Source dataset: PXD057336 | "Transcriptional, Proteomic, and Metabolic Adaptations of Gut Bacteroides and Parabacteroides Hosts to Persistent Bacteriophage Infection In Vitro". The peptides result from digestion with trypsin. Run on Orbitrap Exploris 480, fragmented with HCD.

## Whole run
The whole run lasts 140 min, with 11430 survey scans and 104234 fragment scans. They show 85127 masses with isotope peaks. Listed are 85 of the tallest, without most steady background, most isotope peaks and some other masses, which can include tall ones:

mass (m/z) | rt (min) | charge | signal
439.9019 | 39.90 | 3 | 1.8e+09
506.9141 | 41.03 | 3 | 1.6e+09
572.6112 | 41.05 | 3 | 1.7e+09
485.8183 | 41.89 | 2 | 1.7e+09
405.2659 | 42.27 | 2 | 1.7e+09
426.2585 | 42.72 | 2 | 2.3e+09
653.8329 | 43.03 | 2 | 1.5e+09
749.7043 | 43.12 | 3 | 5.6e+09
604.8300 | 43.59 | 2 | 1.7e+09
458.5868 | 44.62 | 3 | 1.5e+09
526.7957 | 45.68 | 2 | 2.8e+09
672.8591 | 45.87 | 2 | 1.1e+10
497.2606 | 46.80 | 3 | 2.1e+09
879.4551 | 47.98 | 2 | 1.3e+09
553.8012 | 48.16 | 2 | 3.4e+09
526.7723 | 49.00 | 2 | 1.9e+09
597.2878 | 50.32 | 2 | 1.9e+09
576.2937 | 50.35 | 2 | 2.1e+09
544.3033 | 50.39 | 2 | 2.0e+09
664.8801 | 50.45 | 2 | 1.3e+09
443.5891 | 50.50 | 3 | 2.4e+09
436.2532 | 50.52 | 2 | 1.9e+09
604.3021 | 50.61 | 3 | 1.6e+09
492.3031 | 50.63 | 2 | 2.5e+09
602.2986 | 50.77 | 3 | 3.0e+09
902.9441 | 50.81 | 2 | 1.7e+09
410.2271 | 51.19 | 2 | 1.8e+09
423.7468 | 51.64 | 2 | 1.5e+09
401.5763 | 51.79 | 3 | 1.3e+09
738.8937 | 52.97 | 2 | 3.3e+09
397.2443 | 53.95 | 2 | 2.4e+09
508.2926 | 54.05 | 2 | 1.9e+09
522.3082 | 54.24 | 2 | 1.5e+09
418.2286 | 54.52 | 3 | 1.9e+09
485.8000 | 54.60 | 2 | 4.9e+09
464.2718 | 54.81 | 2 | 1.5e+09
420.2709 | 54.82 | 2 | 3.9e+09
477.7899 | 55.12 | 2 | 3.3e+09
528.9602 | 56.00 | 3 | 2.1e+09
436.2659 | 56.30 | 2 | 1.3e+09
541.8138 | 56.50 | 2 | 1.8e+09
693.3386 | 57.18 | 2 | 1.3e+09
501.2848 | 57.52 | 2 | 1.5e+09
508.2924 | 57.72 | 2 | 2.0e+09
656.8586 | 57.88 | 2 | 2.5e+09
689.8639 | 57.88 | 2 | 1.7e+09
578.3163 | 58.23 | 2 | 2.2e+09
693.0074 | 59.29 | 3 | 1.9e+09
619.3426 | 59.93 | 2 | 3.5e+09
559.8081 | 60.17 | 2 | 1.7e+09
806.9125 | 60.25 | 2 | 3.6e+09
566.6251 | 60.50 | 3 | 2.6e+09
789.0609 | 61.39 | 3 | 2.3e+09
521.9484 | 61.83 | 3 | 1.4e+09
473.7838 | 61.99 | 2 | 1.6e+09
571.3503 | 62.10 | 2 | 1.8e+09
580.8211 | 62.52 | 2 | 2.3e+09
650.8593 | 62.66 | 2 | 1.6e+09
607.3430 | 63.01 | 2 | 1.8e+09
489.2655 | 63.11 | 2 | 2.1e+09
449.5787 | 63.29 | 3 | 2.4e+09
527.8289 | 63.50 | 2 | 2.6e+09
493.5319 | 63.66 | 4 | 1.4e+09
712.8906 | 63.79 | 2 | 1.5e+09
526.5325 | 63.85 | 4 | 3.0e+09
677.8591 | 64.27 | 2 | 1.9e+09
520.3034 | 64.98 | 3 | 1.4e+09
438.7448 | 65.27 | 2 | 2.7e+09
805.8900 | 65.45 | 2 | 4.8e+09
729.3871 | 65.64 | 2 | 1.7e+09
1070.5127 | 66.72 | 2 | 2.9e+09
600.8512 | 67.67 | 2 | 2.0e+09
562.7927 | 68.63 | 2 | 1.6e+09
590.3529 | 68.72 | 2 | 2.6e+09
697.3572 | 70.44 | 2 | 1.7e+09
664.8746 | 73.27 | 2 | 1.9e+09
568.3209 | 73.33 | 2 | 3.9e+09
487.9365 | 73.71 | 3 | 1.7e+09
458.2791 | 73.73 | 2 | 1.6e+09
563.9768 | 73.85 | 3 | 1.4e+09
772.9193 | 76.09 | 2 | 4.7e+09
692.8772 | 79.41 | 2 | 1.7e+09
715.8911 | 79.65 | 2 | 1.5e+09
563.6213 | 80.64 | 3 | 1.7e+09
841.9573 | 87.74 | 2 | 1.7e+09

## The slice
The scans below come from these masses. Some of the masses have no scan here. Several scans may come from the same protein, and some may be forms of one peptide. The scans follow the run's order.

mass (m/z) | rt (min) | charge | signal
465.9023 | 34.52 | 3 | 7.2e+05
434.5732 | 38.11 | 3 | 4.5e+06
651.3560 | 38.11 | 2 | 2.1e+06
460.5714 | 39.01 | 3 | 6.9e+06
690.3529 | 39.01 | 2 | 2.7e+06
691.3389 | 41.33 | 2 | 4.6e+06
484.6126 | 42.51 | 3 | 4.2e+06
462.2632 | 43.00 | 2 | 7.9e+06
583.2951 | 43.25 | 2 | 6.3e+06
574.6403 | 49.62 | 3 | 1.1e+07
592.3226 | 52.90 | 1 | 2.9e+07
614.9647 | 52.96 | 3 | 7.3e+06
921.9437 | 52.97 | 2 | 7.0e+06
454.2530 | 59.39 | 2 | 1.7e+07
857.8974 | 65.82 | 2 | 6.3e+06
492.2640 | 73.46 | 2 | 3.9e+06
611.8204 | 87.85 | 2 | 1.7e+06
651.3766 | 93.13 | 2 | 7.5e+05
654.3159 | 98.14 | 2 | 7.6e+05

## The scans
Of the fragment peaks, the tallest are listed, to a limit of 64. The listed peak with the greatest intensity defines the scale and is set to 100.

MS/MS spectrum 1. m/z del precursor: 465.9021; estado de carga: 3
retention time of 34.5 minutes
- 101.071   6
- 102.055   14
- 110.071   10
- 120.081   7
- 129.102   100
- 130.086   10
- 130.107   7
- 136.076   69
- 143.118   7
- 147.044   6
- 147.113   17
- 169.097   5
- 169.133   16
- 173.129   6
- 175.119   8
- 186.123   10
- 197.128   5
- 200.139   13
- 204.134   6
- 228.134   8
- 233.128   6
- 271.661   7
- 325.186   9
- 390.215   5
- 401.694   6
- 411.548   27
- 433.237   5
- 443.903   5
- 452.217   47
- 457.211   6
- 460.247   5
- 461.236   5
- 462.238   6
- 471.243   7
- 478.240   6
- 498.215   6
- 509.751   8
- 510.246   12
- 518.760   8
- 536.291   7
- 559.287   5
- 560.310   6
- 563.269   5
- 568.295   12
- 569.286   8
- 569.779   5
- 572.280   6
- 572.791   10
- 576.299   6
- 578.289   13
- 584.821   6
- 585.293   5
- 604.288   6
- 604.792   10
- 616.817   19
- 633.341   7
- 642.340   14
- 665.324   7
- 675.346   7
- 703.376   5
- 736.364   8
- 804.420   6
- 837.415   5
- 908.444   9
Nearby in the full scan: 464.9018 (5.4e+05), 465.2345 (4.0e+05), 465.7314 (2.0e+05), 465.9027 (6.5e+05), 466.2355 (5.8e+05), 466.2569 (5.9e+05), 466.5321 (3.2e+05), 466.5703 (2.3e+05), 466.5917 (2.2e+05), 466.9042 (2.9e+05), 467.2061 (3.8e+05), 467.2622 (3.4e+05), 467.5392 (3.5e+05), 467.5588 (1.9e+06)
Ions assigned: immonium Q = 101.07, immonium E = 102.06, y1-H2O = 129.10, y1-NH3 = 130.09, y1-H2O 13C = 130.11, immonium Y = 136.08, y1 = 147.11, a2 = 233.13, PVQ internal = 325.19, y11+++ = 411.55, y9-H2O++ = 509.75, y9-NH3++ = 510.25, y9++ = 518.76, y4 = 536.29, b5 = 559.29, y10++ = 568.30, y11-CH4SO++ = 584.82, y11++ = 616.82, y5 = 665.32, y6 = 736.36, y7 = 837.42, y8 = 908.44
Potential peptides:
1) YPVQATAEM(ox)NKK (confident, 99%)
From: Gylcosyl hydrolase 115 C-terminal domain-containing protein (DWX27_15810, A0A3E4KZ17, Bacteroides intestinalis)

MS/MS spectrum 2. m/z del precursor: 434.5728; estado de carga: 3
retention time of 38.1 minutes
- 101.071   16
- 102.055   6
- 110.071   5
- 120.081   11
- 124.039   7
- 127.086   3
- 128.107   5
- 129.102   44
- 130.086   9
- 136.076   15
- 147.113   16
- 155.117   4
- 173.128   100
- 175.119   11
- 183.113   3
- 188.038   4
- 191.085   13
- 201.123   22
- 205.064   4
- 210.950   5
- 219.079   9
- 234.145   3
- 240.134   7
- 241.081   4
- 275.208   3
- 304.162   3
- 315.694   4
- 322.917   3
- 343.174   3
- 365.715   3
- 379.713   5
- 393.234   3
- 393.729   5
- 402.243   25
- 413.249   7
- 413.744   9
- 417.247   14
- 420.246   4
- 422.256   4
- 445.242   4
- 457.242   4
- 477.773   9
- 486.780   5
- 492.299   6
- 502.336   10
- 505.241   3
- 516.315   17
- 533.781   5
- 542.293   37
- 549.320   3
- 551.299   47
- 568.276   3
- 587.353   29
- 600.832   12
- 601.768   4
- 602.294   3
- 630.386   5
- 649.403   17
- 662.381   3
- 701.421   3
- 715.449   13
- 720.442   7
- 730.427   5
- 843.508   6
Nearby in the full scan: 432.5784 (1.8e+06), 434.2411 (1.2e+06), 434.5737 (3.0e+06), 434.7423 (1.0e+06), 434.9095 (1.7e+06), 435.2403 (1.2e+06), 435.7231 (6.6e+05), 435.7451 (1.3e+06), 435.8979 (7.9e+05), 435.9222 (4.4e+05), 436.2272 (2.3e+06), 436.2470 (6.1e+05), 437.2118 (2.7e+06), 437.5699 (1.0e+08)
Ions assigned: immonium Q = 101.07, immonium E = 102.06, a2 = 173.13, y1 = 175.12, b2-H2O = 183.11, b2 = 201.12, y2 = 304.16, y7-H2O++ = 413.25, y7-NH3++ = 413.74, y3 = 417.25, y7++ = 422.26, EQKA internal = 457.24, y8-H2O++ = 477.77, y8++ = 486.78, y4 = 516.32, y9-H2O++ = 542.29, y9++ = 551.30, y5 = 587.35, y10++ = 600.83, y6 = 715.45, y7 = 843.51
Potential peptides:
1) TVEEQKAVLER (confident, 99%)
From: Gylcosyl hydrolase 115 C-terminal domain-containing protein (DWX27_15810, A0A3E4KZ17, Bacteroides intestinalis)

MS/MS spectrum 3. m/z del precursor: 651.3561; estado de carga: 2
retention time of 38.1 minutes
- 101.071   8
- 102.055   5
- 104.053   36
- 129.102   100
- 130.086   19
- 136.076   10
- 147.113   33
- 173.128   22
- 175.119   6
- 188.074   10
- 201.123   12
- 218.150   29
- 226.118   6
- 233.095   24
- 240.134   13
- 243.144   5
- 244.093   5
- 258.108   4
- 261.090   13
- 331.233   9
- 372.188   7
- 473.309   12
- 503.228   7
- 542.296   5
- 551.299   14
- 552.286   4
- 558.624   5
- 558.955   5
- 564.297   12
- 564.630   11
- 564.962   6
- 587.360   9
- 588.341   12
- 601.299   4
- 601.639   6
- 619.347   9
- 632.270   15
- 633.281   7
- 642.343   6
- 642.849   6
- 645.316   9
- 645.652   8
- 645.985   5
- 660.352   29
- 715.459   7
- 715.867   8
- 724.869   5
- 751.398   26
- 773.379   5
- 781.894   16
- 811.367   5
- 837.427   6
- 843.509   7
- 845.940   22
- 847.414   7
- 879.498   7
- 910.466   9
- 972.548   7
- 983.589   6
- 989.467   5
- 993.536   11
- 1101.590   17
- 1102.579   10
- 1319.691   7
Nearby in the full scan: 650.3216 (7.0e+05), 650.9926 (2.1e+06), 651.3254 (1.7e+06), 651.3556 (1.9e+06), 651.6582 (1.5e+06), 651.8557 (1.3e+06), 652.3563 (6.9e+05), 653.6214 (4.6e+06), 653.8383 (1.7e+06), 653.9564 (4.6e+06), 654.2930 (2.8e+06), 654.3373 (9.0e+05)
The same neutral mass as scan 2, at another charge and at about the same time. The peaks in common include scan 2's b2, y1, y7 and y9++.
Ions assigned: immonium Q = 101.07, immonium E = 102.06, a2 = 173.13, y1 = 175.12, b2 = 201.12, y9-H2O++ = 542.30, y9++ = 551.30, b10++ = 564.30, p-NH3++ = 642.85, y7 = 843.51, y8 = 972.55, y9 = 1101.59
Potential peptides:
1) TVEEQKAVLER (confident, 99%)
From: Gylcosyl hydrolase 115 C-terminal domain-containing protein (DWX27_15810, A0A3E4KZ17, Bacteroides intestinalis)
Likely interfering peptide: MEKNEPTQNKYDAALAK (3+, m/z 650.99): y1 = 147.11, y2 = 218.15, b2 = 261.09, y3 = 331.23, y5 = 473.31, b4 = 503.23, b5 = 632.27, y7 = 751.40, y8 = 879.50, y9 = 993.54, y12 = 1319.69

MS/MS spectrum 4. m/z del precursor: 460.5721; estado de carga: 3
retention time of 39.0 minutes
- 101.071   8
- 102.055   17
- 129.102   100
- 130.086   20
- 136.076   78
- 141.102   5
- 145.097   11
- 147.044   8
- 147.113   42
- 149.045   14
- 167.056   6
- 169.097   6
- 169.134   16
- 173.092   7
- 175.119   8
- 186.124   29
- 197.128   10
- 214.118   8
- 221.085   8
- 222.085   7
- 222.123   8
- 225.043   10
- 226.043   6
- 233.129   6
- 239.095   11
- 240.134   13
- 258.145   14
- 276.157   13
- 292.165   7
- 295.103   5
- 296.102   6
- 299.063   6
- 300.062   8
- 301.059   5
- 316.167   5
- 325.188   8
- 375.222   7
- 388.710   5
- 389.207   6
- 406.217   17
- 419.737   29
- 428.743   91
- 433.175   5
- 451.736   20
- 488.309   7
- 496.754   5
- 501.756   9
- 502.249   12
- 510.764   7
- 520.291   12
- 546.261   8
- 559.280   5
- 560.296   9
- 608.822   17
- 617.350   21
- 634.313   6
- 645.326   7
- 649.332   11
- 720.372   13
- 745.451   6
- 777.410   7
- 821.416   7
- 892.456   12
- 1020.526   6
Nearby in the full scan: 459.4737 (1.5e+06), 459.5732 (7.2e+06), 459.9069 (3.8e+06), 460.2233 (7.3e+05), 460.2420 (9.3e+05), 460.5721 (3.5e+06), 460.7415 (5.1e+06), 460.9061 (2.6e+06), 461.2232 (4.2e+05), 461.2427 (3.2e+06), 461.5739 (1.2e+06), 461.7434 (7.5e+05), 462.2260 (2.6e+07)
Against scan 1, the neutral mass is about 15.99 Da lighter. Shared peaks include that scan's y1. Moved by the same mass: that scan's y4 to 520.29, y5 to 649.33, y6 to 720.37, y7 to 821.42, y8 to 892.46.
Ions assigned: immonium Q = 101.07, immonium E = 102.06, y1-H2O = 129.10, y1-NH3 = 130.09, immonium Y = 136.08, y1 = 147.11, a2 = 233.13, y5-H2O++ = 316.17, PVQ internal = 325.19, y11+++ = 406.22, TAEM internal = 433.18, y9-H2O++ = 501.76, y9-NH3++ = 502.25, y9++ = 510.76, y4 = 520.29, y10++ = 560.30, y11++ = 608.82, y5 = 649.33, y6 = 720.37, y7 = 821.42, y8 = 892.46, y9 = 1020.53
Potential peptides:
1) YPVQATAEMNKK (confident, 99%)
From: Gylcosyl hydrolase 115 C-terminal domain-containing protein (DWX27_15810, A0A3E4KZ17, Bacteroides intestinalis)

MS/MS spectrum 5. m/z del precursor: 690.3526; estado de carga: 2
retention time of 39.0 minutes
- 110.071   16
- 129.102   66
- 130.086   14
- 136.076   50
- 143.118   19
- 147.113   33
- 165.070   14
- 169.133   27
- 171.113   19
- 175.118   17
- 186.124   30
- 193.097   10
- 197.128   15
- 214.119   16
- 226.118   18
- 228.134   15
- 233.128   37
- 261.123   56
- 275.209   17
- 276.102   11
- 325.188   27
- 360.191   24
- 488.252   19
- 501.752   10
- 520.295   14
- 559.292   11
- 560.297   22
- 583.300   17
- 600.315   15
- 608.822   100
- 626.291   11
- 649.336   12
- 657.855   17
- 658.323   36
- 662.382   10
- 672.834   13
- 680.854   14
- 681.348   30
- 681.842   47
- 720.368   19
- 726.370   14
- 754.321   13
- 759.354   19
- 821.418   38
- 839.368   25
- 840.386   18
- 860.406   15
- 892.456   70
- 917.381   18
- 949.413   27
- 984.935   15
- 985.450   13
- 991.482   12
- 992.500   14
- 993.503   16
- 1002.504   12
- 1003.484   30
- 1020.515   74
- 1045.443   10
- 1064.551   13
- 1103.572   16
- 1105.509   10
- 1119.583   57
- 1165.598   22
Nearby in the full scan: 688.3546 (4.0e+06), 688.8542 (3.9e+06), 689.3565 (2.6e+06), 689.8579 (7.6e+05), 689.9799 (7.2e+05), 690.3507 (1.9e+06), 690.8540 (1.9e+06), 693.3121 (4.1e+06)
Same neutral mass as scan 4, in a different charge state and at about the same time. The peaks in common include scan 4's y4, y5, y6, y7, y8, y9, y10++ and y11++.
Ions assigned: y1-H2O = 129.10, y1-NH3 = 130.09, immonium Y = 136.08, y1 = 147.11, PV-CO internal = 169.13, PV internal = 197.13, VQ internal = 228.13, a2 = 233.13, b2 = 261.12, y2 = 275.21, PVQ internal = 325.19, b3 = 360.19, b4 = 488.25, y9-H2O++ = 501.75, y4 = 520.30, b5 = 559.29, y10++ = 560.30, y11-NH3++ = 600.32, y11++ = 608.82, y5 = 649.34, p-H2O++ = 681.35, p-NH3++ = 681.84, y6 = 720.37, y7 = 821.42, b8 = 860.41, y8 = 892.46, y9-H2O = 1002.50, y9-NH3 = 1003.48, y9 = 1020.52, b10 = 1105.51, y10 = 1119.58
Potential peptides:
1) YPVQATAEMNKK (confident, 99%)
From: Gylcosyl hydrolase 115 C-terminal domain-containing protein (DWX27_15810, A0A3E4KZ17, Bacteroides intestinalis)

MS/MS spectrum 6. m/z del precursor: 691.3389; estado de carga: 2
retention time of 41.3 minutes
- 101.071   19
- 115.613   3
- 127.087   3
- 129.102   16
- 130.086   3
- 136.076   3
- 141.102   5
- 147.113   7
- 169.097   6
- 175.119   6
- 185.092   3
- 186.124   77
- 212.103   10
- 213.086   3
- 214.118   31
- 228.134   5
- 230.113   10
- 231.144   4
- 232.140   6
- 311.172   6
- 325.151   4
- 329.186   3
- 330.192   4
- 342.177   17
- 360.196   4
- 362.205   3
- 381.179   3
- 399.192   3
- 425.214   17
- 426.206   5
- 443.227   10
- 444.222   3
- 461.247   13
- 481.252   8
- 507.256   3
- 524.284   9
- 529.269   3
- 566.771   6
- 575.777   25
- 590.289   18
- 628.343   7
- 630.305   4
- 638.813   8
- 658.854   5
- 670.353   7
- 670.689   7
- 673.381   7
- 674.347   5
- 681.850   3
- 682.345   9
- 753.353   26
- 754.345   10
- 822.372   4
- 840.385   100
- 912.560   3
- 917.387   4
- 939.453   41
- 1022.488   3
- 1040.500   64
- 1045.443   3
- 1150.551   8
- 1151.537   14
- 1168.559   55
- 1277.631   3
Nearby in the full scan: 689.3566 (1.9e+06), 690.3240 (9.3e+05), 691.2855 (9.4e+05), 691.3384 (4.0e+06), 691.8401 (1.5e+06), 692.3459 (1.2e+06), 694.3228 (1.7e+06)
Ions assigned: immonium Q = 101.07, immonium Y = 136.08, y1 = 175.12, a2 = 186.12, QT-H2O internal = 212.10, b2 = 214.12, VQ internal = 228.13, QT internal = 230.11, y2 = 232.14, b3-NH3 = 325.15, b3 = 342.18, y3 = 360.20, b4-H2O = 425.21, b4 = 443.23, y4-NH3 = 444.22, y4 = 461.25, b5-H2O = 524.28, y10-H2O++ = 575.78, y5 = 590.29, y6 = 753.35, y7-H2O = 822.37, y7 = 840.39, y8 = 939.45, y9 = 1040.50, y10-NH3 = 1151.54, y10 = 1168.56
Potential peptides:
1) NVQTVSYETQGR (confident, 99%)
From: Gylcosyl hydrolase 115 C-terminal domain-containing protein (DWX27_15810, A0A3E4KZ17, Bacteroides intestinalis)

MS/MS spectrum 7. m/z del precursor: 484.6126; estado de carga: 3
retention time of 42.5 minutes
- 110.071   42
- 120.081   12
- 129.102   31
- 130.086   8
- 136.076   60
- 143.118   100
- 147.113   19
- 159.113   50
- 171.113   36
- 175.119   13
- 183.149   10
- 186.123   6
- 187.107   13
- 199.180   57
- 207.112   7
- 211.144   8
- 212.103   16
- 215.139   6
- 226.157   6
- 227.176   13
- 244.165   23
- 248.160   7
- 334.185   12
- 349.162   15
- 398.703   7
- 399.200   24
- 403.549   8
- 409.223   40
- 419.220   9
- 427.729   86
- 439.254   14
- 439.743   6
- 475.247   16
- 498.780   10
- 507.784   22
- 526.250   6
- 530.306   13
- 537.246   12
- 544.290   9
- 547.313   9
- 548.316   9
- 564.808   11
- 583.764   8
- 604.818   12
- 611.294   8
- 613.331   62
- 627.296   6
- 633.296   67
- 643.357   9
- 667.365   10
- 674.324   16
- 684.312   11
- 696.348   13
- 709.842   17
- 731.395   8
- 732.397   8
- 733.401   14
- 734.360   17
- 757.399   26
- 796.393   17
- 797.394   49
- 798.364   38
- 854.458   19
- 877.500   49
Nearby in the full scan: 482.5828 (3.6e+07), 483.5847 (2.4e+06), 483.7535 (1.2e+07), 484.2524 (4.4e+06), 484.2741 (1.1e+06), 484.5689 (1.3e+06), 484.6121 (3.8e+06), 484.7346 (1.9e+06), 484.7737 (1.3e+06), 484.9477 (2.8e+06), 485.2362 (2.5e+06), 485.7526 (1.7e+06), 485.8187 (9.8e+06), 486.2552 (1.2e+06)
Ions assigned: immonium H = 110.07, y1 = 175.12, a2 = 199.18, b2 = 227.18, y6++ = 334.19, PNH internal = 349.16, y11+++ = 409.22, y8++ = 439.25, y9++ = 507.78, y5 = 530.31, y10++ = 564.81, y11-NH3++ = 604.82, y11++ = 613.33, y6 = 667.37, y8 = 877.50
Potential peptides:
1) LLPNHPIHGGQLR (confident, 99%)
From: Gylcosyl hydrolase 115 C-terminal domain-containing protein (DWX27_15810, A0A3E4KZ17, Bacteroides intestinalis)

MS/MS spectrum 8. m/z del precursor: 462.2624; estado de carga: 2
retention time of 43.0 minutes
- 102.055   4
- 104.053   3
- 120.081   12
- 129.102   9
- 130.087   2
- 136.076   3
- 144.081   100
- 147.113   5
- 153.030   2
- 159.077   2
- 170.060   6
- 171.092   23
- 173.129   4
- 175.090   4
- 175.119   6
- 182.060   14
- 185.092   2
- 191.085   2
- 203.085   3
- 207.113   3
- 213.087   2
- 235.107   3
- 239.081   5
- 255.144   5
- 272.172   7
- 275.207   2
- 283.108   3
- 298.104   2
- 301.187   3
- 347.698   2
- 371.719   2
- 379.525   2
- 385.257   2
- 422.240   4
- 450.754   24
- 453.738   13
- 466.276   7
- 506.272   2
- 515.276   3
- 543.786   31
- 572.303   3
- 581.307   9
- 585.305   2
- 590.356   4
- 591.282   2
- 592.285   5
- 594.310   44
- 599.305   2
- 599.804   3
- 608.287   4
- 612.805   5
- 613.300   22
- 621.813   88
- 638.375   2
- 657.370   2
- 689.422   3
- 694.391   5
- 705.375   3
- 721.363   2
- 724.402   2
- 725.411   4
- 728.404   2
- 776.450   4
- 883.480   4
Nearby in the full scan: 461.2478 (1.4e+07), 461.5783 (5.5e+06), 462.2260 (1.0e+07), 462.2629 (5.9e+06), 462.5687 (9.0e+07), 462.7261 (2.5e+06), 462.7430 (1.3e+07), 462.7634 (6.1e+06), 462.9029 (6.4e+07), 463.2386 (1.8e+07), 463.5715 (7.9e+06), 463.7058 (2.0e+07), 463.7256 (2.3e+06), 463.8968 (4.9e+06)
Ions assigned: immonium F = 120.08, y1-H2O = 129.10, y1-NH3 = 130.09, y1 = 147.11, a2 = 207.11, b2 = 235.11, y2 = 275.21, y5 = 590.36, y6 = 689.42, y7 = 776.45
Potential peptides:
1) FSVSIDKK (probable, 90%)
From: Gylcosyl hydrolase 115 C-terminal domain-containing protein (DWX27_15810, A0A3E4KZ17, Bacteroides intestinalis)

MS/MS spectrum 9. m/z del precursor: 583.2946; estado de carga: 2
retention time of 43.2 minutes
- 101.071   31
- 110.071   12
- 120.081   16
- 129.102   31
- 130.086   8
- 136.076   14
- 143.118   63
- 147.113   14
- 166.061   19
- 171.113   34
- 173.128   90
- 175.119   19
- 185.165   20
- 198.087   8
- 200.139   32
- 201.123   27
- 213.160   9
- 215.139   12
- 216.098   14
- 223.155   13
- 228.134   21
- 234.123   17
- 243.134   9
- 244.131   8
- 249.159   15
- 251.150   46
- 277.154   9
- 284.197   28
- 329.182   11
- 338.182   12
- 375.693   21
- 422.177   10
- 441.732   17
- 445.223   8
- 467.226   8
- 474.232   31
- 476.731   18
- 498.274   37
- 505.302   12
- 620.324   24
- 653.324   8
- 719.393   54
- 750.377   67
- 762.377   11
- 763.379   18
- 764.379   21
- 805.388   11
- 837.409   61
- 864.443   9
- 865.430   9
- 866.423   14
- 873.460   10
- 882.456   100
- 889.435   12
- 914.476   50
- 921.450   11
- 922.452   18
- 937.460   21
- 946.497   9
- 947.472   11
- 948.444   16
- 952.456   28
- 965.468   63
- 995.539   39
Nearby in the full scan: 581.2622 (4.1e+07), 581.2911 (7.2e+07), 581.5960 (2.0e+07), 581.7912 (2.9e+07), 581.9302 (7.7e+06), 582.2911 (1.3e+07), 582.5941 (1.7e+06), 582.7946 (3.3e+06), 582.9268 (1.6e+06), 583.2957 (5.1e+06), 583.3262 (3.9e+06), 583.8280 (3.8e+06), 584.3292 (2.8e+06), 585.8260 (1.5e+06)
Ions assigned: immonium Q = 101.07, immonium Y = 136.08, a2 = 173.13, y1 = 175.12, b2 = 201.12, b3 = 329.18, y2 = 338.18, y6++ = 375.69, y3 = 467.23, y8-H2O++ = 474.23, y5 = 653.32, y6 = 750.38, y7 = 837.41, y8-NH3 = 948.44, y8 = 965.47
Potential peptides:
1) TVQSPSVEYR (confident, 99%)
From: Gylcosyl hydrolase 115 C-terminal domain-containing protein (DWX27_15810, A0A3E4KZ17, Bacteroides intestinalis)
Likely interfering peptide: GIIYVDKTEK (2+, m/z 583.33): y1 = 147.11, b2 = 171.11, b3 = 284.20, y5 = 620.32, y6 = 719.39, y7 = 882.46, y8 = 995.54

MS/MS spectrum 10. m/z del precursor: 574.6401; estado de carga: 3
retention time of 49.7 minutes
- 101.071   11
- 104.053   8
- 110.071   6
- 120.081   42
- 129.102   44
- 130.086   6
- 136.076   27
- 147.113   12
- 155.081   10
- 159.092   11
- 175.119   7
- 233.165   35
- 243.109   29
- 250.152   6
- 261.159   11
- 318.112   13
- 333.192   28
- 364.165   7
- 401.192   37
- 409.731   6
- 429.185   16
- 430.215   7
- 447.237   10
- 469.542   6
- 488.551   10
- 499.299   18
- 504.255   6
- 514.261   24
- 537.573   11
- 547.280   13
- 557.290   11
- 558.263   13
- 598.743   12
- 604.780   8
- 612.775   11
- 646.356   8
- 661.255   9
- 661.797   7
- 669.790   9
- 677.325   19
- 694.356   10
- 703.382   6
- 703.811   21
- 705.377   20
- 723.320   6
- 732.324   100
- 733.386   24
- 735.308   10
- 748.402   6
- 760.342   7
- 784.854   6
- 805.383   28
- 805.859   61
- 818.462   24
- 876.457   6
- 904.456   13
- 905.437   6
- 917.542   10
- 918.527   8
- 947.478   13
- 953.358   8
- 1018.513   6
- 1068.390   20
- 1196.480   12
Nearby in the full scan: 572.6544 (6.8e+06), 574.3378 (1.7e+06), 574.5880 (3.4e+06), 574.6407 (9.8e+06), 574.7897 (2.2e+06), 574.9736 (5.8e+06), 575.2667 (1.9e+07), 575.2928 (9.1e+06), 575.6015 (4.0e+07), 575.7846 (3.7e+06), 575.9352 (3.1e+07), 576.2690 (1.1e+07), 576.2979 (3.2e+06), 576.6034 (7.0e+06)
Ions assigned: immonium Q = 101.07, y1-H2O = 129.10, y1-NH3 = 130.09, immonium Y = 136.08, y1 = 147.11, y7++ = 409.73, b4 = 514.26, b5 = 677.33, y6 = 705.38, b6 = 805.38, y7 = 818.46, a7 = 876.46, b7 = 904.46
Potential peptides:
1) RLEDYQVISDKVEK (probable, 90%)
From: Gylcosyl hydrolase 115 C-terminal domain-containing protein (DWX27_15810, A0A3E4KZ17, Bacteroides intestinalis)

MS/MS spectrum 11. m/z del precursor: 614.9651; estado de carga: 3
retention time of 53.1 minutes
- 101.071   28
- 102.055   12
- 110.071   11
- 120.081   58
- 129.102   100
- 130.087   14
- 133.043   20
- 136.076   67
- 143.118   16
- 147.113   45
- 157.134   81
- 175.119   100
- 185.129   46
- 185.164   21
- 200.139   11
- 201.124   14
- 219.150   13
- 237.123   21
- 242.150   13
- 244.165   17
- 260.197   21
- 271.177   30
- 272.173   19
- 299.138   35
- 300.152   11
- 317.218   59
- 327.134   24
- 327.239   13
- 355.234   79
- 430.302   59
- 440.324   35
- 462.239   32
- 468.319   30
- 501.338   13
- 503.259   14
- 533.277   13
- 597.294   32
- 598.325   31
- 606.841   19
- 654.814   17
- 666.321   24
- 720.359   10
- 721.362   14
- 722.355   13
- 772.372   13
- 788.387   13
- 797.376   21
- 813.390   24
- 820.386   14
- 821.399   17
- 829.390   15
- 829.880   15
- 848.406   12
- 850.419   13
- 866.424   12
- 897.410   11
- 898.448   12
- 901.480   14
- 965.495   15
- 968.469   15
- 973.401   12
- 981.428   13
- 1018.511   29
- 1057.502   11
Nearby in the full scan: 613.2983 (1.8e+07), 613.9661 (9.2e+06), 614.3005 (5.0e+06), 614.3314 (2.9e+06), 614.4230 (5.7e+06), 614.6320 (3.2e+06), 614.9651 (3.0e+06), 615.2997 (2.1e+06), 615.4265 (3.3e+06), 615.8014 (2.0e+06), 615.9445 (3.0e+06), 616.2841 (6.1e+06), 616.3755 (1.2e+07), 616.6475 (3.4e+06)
Ions assigned: immonium Q = 101.07, immonium E = 102.06, immonium F = 120.08, immonium C(cam) = 133.04, immonium Y = 136.08, y1 = 175.12, y4 = 503.26, y5 = 666.32, y6 = 813.39
Potential peptides:
1) KEGVLQNTC(cam)FYQAER (probable, 90%)
From: ATPase AAA-type core domain-containing protein (DWZ32_17540, A0AB37M843, Bacteroides intestinalis)

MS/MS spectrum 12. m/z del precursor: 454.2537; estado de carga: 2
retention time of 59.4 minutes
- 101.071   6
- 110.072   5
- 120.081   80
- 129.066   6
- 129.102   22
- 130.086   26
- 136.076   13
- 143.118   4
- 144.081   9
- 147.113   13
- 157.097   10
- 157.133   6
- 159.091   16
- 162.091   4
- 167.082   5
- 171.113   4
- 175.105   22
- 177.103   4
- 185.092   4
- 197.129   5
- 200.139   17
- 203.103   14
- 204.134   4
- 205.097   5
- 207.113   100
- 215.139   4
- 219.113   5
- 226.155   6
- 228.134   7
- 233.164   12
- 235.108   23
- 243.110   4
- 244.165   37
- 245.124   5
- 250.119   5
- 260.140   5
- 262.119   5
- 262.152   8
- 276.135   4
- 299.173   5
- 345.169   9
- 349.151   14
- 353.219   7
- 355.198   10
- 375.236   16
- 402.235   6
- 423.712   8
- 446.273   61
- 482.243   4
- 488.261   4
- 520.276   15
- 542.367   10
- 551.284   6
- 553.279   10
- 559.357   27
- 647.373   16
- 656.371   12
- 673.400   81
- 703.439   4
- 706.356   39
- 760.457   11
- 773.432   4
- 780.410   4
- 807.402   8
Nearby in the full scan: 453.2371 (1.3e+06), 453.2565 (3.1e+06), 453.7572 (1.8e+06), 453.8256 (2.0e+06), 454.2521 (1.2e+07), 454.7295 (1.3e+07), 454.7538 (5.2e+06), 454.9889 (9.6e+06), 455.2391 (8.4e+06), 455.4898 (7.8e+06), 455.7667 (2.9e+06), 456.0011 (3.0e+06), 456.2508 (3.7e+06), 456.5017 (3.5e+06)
Ions assigned: immonium F = 120.08, NI-CO internal = 200.14, a2 = 207.11, NI internal = 228.13, b2 = 235.11, y2-NH3 = 245.12, FN internal = 262.12, y2 = 262.15, NIA internal = 299.17, b3 = 349.15, y3 = 375.24, y4 = 446.27, y5 = 559.36, y6-NH3 = 656.37, y6 = 673.40
Potential peptides:
1) SFNIAISR (confident, 99%)
From: ATPase AAA-type core domain-containing protein (DWZ32_17540, A0AB37M843, Bacteroides intestinalis)

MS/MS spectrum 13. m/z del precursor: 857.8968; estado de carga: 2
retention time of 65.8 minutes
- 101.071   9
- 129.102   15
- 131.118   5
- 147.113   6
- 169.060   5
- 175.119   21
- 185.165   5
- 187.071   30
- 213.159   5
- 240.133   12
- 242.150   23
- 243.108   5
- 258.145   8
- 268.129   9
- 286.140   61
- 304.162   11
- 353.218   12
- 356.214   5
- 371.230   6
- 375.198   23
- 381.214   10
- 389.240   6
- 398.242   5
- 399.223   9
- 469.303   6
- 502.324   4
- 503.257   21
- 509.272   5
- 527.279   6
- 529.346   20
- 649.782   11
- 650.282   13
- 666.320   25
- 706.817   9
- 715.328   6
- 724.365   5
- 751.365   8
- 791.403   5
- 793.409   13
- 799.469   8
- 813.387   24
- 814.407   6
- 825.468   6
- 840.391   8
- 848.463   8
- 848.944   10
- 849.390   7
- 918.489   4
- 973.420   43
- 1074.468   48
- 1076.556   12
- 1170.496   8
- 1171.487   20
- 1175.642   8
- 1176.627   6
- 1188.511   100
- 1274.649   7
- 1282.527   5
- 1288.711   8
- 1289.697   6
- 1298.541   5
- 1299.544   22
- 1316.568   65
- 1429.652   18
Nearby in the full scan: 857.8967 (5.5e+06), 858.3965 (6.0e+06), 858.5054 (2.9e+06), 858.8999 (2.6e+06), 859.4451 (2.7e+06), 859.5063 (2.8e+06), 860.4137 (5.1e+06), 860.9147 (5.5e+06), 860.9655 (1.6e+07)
Against scan 11, the neutral mass is about 128.09 Da lighter. The peaks in common include scan 11's y1, y4, y5 and y6.
Ions assigned: immonium Q = 101.07, b2-H2O = 169.06, y1 = 175.12, VL-CO internal = 185.17, b2 = 187.07, VL internal = 213.16, LQ internal = 242.15, QN internal = 243.11, a3 = 258.15, b3-H2O = 268.13, b3 = 286.14, y2 = 304.16, a4 = 371.23, y3 = 375.20, b4-H2O = 381.21, GVLQ internal = 398.24, b4 = 399.22, y4 = 503.26, b5-H2O = 509.27, b5 = 527.28, y10-H2O++ = 649.78, y10-H2O++ 13C = 650.28, y5 = 666.32, y11-NH3++ = 706.82, y11++ = 715.33, b7-H2O = 724.37, y6 = 813.39, p-NH3++ = 849.39, y7 = 973.42, y8 = 1074.47, y9-H2O = 1170.50, y9-NH3 = 1171.49, y9 = 1188.51, y10-NH3 = 1299.54, y10 = 1316.57, y11 = 1429.65
Potential peptides:
1) EGVLQNTC(cam)FYQAER (confident, 99%)
From: ATPase AAA-type core domain-containing protein (DWZ32_17540, A0AB37M843, Bacteroides intestinalis)

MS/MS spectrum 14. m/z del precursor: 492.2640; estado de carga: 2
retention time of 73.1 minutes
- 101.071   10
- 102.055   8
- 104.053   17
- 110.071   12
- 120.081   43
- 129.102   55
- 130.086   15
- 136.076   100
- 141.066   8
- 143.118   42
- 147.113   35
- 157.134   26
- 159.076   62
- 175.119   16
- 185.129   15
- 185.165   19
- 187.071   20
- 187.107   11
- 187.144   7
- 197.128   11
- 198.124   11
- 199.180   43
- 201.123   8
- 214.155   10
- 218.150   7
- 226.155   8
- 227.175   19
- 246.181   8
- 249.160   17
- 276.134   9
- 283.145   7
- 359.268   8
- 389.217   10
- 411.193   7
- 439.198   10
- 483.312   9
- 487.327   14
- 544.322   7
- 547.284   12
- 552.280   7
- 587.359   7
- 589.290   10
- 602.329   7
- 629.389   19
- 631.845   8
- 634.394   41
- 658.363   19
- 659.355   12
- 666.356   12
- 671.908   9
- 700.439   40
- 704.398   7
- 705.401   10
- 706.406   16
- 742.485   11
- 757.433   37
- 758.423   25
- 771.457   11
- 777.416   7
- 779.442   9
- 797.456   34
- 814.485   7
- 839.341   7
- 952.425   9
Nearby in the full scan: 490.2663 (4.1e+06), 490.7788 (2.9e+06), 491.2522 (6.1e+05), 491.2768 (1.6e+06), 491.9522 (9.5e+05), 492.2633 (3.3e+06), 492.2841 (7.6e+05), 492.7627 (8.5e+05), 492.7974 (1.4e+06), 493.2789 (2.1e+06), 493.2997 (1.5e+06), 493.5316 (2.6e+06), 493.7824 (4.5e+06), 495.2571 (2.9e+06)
Ions assigned: immonium Q = 101.07, immonium F = 120.08, y1-H2O = 129.10, y1-NH3 = 130.09, immonium Y = 136.08, y1 = 147.11, a2 = 159.08, b2 = 187.07, y2 = 246.18, y3 = 359.27, FQL internal = 389.22, YFQ internal = 439.20, y4 = 487.33, YFQL internal = 552.28, y5 = 634.39, y6 = 797.46
Potential peptides:
1) DAYFQLVK (confident, 99%)
From: Gylcosyl hydrolase 115 C-terminal domain-containing protein (DWX27_15810, A0A3E4KZ17, Bacteroides intestinalis)

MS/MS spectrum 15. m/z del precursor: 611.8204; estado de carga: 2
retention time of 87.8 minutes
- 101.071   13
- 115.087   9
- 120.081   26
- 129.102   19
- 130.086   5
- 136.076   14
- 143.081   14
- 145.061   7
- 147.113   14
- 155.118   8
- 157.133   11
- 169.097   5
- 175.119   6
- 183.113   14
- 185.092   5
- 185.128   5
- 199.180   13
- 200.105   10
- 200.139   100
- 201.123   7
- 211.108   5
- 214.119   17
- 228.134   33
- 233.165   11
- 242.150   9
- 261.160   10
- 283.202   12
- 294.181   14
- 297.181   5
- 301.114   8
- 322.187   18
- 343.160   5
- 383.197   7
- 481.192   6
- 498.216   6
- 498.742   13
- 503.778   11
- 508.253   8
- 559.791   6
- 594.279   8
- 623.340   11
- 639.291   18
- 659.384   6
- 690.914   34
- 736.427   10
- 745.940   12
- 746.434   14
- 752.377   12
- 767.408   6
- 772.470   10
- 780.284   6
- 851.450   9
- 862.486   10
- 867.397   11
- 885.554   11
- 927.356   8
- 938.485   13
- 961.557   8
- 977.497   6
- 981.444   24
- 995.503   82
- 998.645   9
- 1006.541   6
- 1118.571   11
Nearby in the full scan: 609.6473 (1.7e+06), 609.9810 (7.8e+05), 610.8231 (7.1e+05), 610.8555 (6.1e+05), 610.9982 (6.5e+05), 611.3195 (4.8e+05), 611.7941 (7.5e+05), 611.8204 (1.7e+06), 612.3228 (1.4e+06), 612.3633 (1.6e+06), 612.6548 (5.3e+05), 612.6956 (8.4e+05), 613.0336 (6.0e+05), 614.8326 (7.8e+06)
Ions assigned: immonium F = 120.08, y1-H2O = 129.10, y1-NH3 = 130.09, y1 = 147.11, a2 = 200.14, b2-NH3 = 211.11, b2 = 228.13, y2 = 294.18, y5 = 623.34, y6 = 736.43, y7 = 851.45, y8 = 938.49, y9-H2O = 977.50, y9 = 995.50
Potential peptides:
1) NLGSDISEIFK (confident, 99%)
From: ATPase AAA-type core domain-containing protein (DWZ32_17540, A0AB37M843, Bacteroides intestinalis)
Likely interfering peptide: GAINDLMADFR (2+, m/z 611.80): y1 = 175.12, b3 = 242.15, y2 = 322.19, y4 = 508.25, y5 = 639.29, y6 = 752.38, y7 = 867.40, y8 = 981.44

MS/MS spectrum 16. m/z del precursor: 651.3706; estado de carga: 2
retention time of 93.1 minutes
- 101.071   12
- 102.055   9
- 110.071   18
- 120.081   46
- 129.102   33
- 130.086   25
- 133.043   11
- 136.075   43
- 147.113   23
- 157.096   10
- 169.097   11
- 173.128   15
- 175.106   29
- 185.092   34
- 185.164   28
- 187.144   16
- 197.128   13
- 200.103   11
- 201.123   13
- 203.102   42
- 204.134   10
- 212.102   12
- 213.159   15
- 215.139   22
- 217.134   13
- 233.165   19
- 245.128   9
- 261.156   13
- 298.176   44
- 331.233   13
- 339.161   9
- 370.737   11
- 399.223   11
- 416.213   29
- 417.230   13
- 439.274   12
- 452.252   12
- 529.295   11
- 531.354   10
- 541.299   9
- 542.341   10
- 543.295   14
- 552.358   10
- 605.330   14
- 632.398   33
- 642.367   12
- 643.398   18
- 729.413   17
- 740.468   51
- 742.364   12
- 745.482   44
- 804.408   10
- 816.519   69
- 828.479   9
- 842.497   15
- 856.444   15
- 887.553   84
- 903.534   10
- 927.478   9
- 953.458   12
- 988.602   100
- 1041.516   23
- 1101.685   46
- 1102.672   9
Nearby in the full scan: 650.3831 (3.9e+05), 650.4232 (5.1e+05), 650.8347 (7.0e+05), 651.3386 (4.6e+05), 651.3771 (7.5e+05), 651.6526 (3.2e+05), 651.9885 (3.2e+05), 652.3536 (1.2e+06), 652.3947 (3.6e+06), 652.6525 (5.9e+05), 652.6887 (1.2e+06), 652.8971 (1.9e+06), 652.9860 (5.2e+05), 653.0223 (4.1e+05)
Ions assigned: a1 = 101.07, immonium F = 120.08, y1-H2O = 129.10, y1-NH3 = 130.09, y1 = 147.11, b2 = 200.10, y2 = 204.13, y4 = 416.21, y5 = 529.30, p-H2O++ = 642.37, y7 = 729.41, y8 = 842.50
Potential peptides:
1) QAFLLTVLPDGK (probable, 90%)
From: Gylcosyl hydrolase 115 C-terminal domain-containing protein (DWX27_15810, A0A3E4KZ17, Bacteroides intestinalis)
Likely interfering peptide: IVGDEVEPNVYPIAQALK (3+, m/z 652.35): b2 = 213.16, y3 = 331.23, y7 = 740.47, b7 = 742.36, y8 = 903.53, b9 = 953.46

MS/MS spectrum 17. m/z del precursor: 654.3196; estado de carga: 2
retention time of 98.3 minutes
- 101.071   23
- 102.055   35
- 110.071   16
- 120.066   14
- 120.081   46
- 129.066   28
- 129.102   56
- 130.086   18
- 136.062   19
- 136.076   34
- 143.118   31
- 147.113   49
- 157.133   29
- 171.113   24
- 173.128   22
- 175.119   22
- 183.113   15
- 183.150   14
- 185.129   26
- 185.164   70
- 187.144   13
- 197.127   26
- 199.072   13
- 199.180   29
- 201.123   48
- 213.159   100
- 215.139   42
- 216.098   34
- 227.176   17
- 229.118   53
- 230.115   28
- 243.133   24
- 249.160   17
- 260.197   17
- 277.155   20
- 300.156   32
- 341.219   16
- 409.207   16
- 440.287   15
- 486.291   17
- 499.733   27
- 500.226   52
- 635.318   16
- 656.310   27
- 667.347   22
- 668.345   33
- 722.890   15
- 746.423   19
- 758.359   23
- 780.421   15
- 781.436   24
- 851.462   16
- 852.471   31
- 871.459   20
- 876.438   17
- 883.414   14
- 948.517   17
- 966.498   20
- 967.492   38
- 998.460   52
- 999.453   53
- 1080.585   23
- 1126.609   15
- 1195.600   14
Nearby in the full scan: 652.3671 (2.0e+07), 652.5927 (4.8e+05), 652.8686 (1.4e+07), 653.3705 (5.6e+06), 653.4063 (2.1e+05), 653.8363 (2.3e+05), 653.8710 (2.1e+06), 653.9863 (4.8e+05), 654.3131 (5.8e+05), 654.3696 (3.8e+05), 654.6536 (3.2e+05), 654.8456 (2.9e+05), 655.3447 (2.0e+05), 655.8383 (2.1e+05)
Ions assigned: no ion series assigned
Potential peptides: not identified

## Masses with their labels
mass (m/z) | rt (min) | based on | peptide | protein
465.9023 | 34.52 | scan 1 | YPVQATAEM(ox)NKK | Gylcosyl hydrolase 115 C-terminal domain-containing protein (A0A3E4KZ17)
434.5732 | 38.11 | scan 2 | TVEEQKAVLER | Gylcosyl hydrolase 115 C-terminal domain-containing protein (A0A3E4KZ17)
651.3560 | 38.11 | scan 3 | TVEEQKAVLER | Gylcosyl hydrolase 115 C-terminal domain-containing protein (A0A3E4KZ17)
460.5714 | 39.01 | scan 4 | YPVQATAEMNKK | Gylcosyl hydrolase 115 C-terminal domain-containing protein (A0A3E4KZ17)
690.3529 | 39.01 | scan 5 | YPVQATAEMNKK | Gylcosyl hydrolase 115 C-terminal domain-containing protein (A0A3E4KZ17)
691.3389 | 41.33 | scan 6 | NVQTVSYETQGR | Gylcosyl hydrolase 115 C-terminal domain-containing protein (A0A3E4KZ17)
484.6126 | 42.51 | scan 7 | LLPNHPIHGGQLR | Gylcosyl hydrolase 115 C-terminal domain-containing protein (A0A3E4KZ17)
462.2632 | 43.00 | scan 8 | FSVSIDKK | Gylcosyl hydrolase 115 C-terminal domain-containing protein (A0A3E4KZ17)
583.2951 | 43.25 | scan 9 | TVQSPSVEYR | Gylcosyl hydrolase 115 C-terminal domain-containing protein (A0A3E4KZ17)
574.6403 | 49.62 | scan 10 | RLEDYQVISDKVEK | Gylcosyl hydrolase 115 C-terminal domain-containing protein (A0A3E4KZ17)
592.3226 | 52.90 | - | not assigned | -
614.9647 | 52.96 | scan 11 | KEGVLQNTC(cam)FYQAER | ATPase AAA-type core domain-containing protein (A0AB37M843)
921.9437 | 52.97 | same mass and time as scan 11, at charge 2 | KEGVLQNTC(cam)FYQAER | ATPase AAA-type core domain-containing protein (A0AB37M843)
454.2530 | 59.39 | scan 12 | SFNIAISR | ATPase AAA-type core domain-containing protein (A0AB37M843)
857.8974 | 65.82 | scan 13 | EGVLQNTC(cam)FYQAER | ATPase AAA-type core domain-containing protein (A0AB37M843)
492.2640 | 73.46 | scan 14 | DAYFQLVK | Gylcosyl hydrolase 115 C-terminal domain-containing protein (A0A3E4KZ17)
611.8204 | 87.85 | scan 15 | NLGSDISEIFK | ATPase AAA-type core domain-containing protein (A0AB37M843)
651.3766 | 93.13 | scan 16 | QAFLLTVLPDGK | Gylcosyl hydrolase 115 C-terminal domain-containing protein (A0A3E4KZ17)
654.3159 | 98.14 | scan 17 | not assigned | -

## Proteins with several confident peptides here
- Scans 1, 2, 3, 4, 5, 6, 7, 8, 9, 10, 14 and 16: 9 peptides of Gylcosyl hydrolase 115 C-terminal domain-containing protein (DWX27_15810, A0A3E4KZ17, Bacteroides intestinalis). These scans cover residues 95-106, 155-164, 308-318, 531-544, 555-574 and 700-732 of its 778 residues.
- Scans 11, 12, 13 and 15: 4 peptides of ATPase AAA-type core domain-containing protein (DWZ32_17540, A0AB37M843, Bacteroides intestinalis). These scans cover residues 380-394 and 406-424 of its 435 residues.